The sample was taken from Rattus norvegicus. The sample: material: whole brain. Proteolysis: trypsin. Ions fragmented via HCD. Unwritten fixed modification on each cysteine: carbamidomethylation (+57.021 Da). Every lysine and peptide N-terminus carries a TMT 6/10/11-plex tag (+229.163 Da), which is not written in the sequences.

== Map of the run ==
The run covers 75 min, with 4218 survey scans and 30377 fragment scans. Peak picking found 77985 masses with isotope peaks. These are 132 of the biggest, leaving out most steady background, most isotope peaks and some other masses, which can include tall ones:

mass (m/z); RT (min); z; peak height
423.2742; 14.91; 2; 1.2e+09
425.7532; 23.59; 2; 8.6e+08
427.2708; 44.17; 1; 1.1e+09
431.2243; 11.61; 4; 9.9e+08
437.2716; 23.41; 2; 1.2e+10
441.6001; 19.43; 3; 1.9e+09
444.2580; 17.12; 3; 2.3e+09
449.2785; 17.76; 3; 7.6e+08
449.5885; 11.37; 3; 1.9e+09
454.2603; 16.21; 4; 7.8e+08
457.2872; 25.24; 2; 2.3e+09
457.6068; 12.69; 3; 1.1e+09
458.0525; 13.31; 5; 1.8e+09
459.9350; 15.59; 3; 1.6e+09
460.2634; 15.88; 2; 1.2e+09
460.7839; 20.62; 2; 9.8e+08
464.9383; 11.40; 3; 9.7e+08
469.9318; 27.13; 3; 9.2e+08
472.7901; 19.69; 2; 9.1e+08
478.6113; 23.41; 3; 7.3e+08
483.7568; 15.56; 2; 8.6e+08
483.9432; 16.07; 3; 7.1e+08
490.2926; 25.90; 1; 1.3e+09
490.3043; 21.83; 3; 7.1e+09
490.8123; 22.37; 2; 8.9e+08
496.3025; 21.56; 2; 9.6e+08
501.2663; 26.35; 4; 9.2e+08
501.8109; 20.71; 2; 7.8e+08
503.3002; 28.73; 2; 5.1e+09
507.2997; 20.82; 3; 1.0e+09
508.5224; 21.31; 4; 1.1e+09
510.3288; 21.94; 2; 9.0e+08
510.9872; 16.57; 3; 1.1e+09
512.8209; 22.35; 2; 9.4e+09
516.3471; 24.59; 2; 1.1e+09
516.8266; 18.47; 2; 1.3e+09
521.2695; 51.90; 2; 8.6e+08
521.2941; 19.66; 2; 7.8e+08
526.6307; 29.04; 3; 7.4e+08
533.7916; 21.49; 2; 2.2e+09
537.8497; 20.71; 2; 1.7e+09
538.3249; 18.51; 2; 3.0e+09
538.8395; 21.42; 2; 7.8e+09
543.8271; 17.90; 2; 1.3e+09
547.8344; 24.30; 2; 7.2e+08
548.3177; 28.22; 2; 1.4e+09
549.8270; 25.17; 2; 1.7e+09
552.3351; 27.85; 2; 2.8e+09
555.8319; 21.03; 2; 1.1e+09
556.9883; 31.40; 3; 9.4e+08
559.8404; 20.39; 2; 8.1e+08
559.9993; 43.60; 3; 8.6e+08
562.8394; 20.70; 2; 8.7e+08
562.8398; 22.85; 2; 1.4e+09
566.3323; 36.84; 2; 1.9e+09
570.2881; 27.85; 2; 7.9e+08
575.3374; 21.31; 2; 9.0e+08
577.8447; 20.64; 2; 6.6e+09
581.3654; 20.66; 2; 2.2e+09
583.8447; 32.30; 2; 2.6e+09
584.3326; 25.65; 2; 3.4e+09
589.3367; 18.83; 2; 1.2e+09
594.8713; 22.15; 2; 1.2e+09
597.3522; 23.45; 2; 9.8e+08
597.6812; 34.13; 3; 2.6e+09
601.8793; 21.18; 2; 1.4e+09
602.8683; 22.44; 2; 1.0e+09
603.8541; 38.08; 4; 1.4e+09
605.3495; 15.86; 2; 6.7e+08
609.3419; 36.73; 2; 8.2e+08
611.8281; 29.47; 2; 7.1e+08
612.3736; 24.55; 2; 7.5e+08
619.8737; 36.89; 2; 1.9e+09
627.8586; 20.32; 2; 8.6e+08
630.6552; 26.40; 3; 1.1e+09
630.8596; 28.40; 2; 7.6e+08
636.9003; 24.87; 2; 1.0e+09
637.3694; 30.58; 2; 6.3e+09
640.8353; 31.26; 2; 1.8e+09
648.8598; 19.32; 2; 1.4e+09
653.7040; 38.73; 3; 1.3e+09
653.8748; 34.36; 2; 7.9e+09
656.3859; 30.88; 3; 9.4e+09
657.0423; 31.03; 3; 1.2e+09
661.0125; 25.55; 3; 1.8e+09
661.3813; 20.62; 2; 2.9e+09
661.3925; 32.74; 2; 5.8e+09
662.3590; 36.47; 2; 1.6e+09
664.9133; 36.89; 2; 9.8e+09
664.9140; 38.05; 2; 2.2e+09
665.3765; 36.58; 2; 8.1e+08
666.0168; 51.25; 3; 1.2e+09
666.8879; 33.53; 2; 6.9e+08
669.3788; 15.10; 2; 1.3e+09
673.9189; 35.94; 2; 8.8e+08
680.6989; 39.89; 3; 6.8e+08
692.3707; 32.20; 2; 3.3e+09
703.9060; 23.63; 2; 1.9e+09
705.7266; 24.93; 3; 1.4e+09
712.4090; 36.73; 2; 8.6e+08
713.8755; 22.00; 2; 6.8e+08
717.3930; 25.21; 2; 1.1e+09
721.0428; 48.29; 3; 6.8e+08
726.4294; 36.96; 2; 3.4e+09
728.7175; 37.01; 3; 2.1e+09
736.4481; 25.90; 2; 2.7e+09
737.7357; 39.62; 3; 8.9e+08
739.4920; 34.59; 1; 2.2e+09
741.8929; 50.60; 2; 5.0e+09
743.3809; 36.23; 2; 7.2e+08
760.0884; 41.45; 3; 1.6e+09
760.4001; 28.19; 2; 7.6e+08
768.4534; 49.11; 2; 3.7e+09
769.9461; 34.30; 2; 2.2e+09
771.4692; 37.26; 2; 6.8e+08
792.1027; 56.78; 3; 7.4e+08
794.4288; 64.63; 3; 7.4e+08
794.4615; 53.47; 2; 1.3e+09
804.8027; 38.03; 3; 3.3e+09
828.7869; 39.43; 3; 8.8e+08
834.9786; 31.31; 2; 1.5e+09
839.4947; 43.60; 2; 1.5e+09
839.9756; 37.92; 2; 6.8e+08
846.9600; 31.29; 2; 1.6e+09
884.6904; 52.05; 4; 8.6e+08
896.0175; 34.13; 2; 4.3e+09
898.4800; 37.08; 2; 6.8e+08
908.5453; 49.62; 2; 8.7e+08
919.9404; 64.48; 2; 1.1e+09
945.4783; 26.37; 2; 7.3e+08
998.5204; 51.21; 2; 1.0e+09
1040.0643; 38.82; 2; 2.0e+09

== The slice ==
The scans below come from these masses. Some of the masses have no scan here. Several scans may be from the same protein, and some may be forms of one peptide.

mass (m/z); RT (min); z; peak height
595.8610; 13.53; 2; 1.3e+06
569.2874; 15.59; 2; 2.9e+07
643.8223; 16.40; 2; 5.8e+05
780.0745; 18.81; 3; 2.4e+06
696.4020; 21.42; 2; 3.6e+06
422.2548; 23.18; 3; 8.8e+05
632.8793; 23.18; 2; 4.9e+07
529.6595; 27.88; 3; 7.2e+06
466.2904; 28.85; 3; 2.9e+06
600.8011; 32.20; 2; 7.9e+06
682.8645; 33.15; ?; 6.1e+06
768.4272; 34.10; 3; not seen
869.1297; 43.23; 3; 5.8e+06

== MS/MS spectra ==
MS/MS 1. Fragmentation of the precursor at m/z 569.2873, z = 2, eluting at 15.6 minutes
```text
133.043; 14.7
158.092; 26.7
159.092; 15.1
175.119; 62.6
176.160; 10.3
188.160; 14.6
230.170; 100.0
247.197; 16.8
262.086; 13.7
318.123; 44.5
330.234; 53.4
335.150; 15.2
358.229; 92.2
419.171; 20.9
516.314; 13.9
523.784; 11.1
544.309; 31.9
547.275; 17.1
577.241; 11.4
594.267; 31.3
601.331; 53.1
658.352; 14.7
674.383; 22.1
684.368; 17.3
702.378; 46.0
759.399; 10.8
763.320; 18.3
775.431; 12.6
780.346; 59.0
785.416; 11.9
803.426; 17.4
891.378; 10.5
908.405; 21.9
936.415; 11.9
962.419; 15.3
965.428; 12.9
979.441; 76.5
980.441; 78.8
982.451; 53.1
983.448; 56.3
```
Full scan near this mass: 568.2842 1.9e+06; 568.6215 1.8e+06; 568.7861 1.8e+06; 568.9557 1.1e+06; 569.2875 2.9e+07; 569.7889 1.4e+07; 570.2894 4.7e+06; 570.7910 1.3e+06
Peptide call: QWGTTCR [0.99]
Assignments:
  230.170 whole tag
  358.229 b1
  175.119 y1
  780.346 y6
  330.234 a1
  601.331 b3
  702.378 b4
  318.123 y2-NH3
  544.309 b2
  594.267 y5
  158.092 y1-NH3
  674.383 a4
  419.171 y3-NH3
  763.320 y6-NH3
  803.426 b5
  684.368 b4-H2O
  335.150 y2
  159.092 immonium W
  133.043 immonium C(cam)
  516.314 a2
  262.086 internal TC
  775.431 a5
  785.416 b5-H2O
  577.241 y5-NH3

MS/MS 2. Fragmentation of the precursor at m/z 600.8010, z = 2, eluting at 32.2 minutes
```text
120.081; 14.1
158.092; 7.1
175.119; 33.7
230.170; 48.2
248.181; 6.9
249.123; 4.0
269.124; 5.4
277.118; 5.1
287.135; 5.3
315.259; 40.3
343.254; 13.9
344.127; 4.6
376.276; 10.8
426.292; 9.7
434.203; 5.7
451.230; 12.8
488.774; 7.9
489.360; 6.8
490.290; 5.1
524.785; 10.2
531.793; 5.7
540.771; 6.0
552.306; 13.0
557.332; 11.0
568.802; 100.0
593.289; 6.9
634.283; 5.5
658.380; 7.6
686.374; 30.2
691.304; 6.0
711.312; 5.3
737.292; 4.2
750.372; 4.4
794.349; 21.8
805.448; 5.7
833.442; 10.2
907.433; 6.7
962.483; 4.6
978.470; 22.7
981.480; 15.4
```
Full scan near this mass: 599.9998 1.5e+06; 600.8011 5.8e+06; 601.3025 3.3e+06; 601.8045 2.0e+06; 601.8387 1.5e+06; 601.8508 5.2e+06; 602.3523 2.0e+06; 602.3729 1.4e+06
Peptide call: IM[Oxidation]MEFER [0.99]
Assignments:
  568.802 parent-CH4SO^2
  230.170 whole tag
  315.259 a1
  175.119 y1
  686.374 b4-CH4SO
  794.349 y6-CH4SO
  120.081 immonium F
  343.254 b1
  451.230 y3
  557.332 b3-CH4SO
  833.442 b5-CH4SO
  426.292 b2-CH4SO
  158.092 y1-NH3
  434.203 y3-NH3
  711.312 y5
  287.135 y2-NH3
  490.290 b2
  962.483 b6-CH4SO
  750.372 b4

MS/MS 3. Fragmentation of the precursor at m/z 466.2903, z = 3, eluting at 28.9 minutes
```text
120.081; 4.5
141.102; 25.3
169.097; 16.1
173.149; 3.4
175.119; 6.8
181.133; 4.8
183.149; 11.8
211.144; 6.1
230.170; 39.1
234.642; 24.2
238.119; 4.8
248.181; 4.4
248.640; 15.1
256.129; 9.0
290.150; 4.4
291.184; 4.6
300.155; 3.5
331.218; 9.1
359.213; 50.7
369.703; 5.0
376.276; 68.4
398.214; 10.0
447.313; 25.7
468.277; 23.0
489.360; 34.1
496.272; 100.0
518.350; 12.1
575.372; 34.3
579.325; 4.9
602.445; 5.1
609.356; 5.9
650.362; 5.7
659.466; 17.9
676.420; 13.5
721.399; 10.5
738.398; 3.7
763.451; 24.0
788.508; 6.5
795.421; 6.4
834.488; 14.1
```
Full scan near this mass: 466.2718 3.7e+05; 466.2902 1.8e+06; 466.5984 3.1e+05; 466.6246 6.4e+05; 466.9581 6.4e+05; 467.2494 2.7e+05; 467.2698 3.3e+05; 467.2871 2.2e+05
Peptide call: EHIEGLLK [0.99]
Assignments:
  496.272 b2
  376.276 y1
  359.213 b1
  230.170 whole tag
  489.360 y2
  468.277 a2
  659.466 y4
  248.640 b2^2
  398.214 b5^2
  331.218 a1
  788.508 y5
  795.421 b5
  609.356 b3
  602.445 y3
  369.703 b4^2
  738.398 b4
  300.155 internal IEG

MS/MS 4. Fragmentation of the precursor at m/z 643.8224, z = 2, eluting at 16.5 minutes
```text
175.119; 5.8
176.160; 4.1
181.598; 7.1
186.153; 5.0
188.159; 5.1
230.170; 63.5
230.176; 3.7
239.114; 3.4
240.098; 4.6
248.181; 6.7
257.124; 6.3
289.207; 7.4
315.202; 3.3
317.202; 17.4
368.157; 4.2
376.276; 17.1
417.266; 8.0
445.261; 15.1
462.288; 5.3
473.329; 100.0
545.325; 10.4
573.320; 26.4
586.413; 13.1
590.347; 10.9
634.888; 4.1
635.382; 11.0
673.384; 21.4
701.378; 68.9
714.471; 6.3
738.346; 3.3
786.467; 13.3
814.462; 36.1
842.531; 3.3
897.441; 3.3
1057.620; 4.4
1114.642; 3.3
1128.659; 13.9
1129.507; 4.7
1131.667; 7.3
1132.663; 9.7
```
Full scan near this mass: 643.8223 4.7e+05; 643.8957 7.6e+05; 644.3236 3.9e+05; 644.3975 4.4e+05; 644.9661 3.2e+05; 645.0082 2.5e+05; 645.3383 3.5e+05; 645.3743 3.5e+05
Peptide call: CFNSTVSSR [0.60]
Assignments:
  230.170 whole tag
  175.119 y1
  897.441 y8
  738.346 b4
Likely co-fragmented peptide: SQQQLPK/2 at m/z 643.90, with y1 376.276, b2 445.261, y2 473.329, b3 573.320, y3 586.413, b4 701.378, y4 714.471, b5 814.462, y5 842.531

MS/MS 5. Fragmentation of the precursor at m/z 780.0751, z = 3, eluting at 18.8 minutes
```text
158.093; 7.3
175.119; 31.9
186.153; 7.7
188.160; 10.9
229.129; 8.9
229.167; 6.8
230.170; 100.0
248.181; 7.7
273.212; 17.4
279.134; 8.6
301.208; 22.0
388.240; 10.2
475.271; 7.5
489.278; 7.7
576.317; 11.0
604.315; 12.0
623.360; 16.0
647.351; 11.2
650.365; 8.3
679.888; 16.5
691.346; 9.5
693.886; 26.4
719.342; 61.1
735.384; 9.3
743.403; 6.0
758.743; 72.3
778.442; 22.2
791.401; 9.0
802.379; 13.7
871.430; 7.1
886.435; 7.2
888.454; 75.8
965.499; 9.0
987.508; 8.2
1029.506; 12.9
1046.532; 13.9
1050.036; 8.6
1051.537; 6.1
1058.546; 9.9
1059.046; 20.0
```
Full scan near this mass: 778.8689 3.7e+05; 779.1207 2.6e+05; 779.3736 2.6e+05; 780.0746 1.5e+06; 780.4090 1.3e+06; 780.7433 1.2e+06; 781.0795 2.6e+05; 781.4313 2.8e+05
Peptide call: ASSEDM[Oxidation]LNKPGSASSGVAR [0.99]
Assignments:
  230.170 whole tag
  888.454 y10
  758.743 parent-CH4SO^3
  719.342 b5
  175.119 y1
  301.208 b1
  273.212 a1
  623.360 y11^2
  802.379 b6-CH4SO
  1029.506 b8-CH4SO
  604.315 b4
  647.351 y7
  576.317 y6
  388.240 b2
  691.346 a5
  791.401 y9
  229.129 y2-NH3
  489.278 y5
  475.271 b3
  158.093 y1-NH3
  871.430 y10-NH3

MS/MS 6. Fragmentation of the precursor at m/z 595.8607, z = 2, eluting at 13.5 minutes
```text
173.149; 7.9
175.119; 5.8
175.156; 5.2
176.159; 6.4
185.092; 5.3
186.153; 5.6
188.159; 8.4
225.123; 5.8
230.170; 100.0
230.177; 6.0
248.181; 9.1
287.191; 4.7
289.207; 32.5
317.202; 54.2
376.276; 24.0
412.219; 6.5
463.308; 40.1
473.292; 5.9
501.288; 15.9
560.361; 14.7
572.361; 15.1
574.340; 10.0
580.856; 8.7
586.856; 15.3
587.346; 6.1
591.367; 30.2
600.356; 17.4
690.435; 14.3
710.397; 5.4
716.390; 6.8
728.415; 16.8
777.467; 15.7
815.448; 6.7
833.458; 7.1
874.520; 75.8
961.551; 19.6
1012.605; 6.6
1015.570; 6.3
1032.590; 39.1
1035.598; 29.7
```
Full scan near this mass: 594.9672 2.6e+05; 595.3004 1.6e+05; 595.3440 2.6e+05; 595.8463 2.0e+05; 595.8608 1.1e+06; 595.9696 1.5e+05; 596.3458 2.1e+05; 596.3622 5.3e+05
Peptide call: SPSVQSK [0.95]
Assignments:
  230.170 whole tag
  874.520 y6
  317.202 b1
  463.308 y2
  289.207 a1
  591.367 y3
  376.276 y1
  600.356 b4
  728.415 b5
  501.288 b3
  777.467 y5
  586.856 parent-H2O^2
  572.361 a4
  690.435 y4
  574.340 y3-NH3
  815.448 b6
  412.219 internal PSVQ
  587.346 parent-NH3^2
  473.292 a3
  710.397 b5-H2O
  185.092 internal PS

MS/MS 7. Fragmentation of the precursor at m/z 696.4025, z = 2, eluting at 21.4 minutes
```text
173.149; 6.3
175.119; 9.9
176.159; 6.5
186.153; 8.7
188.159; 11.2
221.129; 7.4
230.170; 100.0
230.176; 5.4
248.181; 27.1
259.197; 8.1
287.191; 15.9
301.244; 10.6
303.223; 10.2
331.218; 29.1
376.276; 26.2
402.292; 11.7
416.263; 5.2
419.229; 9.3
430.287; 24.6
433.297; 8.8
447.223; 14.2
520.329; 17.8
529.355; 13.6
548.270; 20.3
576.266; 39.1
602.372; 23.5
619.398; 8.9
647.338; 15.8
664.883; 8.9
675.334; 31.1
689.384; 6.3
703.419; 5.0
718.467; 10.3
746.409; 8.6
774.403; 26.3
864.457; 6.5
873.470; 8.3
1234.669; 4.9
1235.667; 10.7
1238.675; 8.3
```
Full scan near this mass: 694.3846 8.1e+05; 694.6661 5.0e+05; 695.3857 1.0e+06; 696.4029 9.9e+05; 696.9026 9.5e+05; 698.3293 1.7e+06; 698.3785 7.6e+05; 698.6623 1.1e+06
Peptide call: TVVCTPEK [0.99]
Assignments:
  230.170 whole tag
  331.218 b1
  376.276 y1
  430.287 b2
  602.372 y3
  529.355 b3
  402.292 a2
  303.223 a1
  689.384 b4
  703.419 y4

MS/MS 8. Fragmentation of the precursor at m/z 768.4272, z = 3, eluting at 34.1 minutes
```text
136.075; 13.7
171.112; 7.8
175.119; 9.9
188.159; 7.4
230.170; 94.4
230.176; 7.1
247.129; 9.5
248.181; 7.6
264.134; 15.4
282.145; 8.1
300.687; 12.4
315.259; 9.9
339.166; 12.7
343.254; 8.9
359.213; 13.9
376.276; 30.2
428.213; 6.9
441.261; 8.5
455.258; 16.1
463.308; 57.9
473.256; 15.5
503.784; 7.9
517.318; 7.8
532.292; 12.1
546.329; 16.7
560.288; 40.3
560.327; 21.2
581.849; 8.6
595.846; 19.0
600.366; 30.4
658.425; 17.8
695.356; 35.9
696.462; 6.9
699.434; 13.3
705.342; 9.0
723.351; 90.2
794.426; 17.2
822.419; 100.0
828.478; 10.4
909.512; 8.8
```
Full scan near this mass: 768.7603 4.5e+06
Peptide call: ENSYVPTTGAIIEVHSK [0.99]
Assignments:
  822.419 b5
  230.170 whole tag
  723.351 b4
  463.308 y2
  560.288 b3
  695.356 a4
  600.366 y3
  376.276 y1
  794.426 a5
  473.256 b2
  359.213 b1
  136.075 immonium Y
  699.434 y4
  300.687 y3^2
  532.292 a3
  828.478 y5
  705.342 b4-H2O
  428.213 internal PTTGA

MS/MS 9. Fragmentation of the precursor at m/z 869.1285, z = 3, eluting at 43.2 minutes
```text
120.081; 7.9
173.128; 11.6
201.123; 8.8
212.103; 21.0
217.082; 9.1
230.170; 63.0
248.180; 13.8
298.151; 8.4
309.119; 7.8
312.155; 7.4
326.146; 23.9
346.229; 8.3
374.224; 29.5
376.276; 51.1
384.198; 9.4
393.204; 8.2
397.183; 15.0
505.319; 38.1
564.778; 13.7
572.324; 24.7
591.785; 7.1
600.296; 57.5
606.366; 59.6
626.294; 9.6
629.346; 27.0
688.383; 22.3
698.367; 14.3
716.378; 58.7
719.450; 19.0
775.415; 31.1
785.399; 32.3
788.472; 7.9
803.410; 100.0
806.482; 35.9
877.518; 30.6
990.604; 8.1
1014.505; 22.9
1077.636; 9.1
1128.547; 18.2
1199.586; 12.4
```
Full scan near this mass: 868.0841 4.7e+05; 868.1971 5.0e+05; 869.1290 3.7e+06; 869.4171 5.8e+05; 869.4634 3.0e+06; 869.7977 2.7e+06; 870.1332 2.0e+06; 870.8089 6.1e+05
Peptide call: GSPTGSSPNNASELSLASLTEK [0.99]
Assignments:
  803.410 b7
  230.170 whole tag
  606.366 y3
  716.378 b6
  376.276 y1
  505.319 y2
  806.482 y5
  785.399 b7-H2O
  775.415 a7
  877.518 y6
  374.224 b2
  629.346 b5
  572.324 b4
  326.146 internal PNN
  1014.505 b9
  688.383 a6
  212.103 internal PN
  719.450 y4
  1128.547 b10
  397.183 internal PNNA
  698.367 b6-H2O
  1199.586 b11
  173.128 internal LS-CO
  1077.636 y8
  217.082 internal SE
  201.123 internal LS
  346.229 a2
  990.604 y7
  788.472 y5-H2O

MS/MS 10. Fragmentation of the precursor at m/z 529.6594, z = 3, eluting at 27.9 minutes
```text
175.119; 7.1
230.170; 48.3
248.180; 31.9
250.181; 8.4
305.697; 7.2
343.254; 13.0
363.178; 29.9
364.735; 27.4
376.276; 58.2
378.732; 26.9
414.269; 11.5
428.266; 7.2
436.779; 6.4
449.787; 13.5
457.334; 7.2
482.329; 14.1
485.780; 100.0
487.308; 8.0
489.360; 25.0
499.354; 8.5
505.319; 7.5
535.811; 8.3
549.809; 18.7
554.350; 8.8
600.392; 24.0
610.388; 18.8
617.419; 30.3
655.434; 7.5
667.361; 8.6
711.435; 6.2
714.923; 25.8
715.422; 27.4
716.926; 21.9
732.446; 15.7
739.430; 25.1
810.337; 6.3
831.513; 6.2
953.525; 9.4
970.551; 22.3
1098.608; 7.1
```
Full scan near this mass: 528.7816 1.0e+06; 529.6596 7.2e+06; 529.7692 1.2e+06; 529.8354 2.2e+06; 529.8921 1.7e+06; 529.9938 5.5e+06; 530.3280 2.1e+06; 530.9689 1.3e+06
Peptide call: LRQEVDQLK [0.99]
Assignments:
  485.780 b6^2
  376.276 y1
  230.170 whole tag
  617.419 y3
  715.422 y4-NH3
  378.732 b4^2
  739.430 b4-NH3
  489.360 y2
  600.392 y3-NH3
  970.551 b6
  610.388 b3-NH3
  549.809 b7^2
  732.446 y4
  482.329 b2-NH3
  343.254 b1
  953.525 b6-NH3
  499.354 b2
  250.181 b2^2
  535.811 y7-H2O^2
  305.697 b3-NH3^2
  428.266 b5^2
  1098.608 b7
  831.513 y5

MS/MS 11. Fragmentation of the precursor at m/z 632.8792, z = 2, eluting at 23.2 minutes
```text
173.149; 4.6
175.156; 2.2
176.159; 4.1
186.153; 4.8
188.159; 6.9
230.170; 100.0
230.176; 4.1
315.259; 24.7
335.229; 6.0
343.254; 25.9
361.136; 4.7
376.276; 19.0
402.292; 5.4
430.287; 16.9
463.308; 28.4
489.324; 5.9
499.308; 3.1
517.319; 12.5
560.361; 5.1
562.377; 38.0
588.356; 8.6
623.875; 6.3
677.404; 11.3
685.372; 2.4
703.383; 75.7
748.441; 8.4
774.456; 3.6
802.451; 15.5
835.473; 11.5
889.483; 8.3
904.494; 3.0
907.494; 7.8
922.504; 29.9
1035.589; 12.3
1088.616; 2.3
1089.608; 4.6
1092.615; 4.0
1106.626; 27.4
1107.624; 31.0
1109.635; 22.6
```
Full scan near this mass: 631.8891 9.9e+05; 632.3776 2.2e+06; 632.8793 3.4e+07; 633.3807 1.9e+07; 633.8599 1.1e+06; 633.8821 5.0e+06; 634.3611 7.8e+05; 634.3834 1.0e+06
Peptide call: LSSADVSK [0.99]
Assignments:
  230.170 whole tag
  703.383 b5
  562.377 y3
  922.504 y7
  463.308 y2
  343.254 b1
  315.259 a1
  376.276 y1
  430.287 b2
  802.451 b6
  517.319 b3
  835.473 y6
  677.404 y4
  588.356 b4
  748.441 y5
  889.483 b7
  623.875 parent-H2O^2
  489.324 a3
  402.292 a2
  560.361 a4
  361.136 internal SSAD
  774.456 a6
  499.308 b3-H2O
  904.494 y7-H2O
  685.372 b5-H2O

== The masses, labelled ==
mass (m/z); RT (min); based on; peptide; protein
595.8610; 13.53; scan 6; SPSVQSK; Robo1
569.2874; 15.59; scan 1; QWGTTCR; Papss1
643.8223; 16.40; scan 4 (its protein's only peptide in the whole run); CFNSTVSSR (uncertain); Trhr, if the peptide is right (rests on one peptide)
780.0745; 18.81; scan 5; ASSEDM[Oxidation]LNKPGSASSGVAR; Specc1
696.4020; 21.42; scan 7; TVVCTPEK; Sesn1
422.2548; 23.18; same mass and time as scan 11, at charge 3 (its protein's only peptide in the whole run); LSSADVSK; Stxbp5l (rests on one peptide)
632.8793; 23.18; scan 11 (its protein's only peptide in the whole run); LSSADVSK; Stxbp5l (rests on one peptide)
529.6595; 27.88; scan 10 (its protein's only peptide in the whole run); LRQEVDQLK; Ppfia4 (rests on one peptide)
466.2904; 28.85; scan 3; EHIEGLLK; Sesn1
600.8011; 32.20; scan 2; IM[Oxidation]MEFER; Chmp2a
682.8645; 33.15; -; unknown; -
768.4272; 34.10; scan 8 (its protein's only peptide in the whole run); ENSYVPTTGAIIEVHSK; Bscl2 (rests on one peptide)
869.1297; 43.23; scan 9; GSPTGSSPNNASELSLASLTEK; Specc1

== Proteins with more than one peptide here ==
- Scans 3 and 7: 2 peptides of Sestrin 1 (Sesn1, A0A8I6AEX8). These scans cover residues 240-247 and 498-505 of its 551 residues.
- Scans 5 and 9: 2 peptides of Sperm antigen with calponin homology and coiled-coil domains 1 (Specc1, A0A0G2K5D7). These scans cover residues 53-71 and 354-375 of its 1058 residues.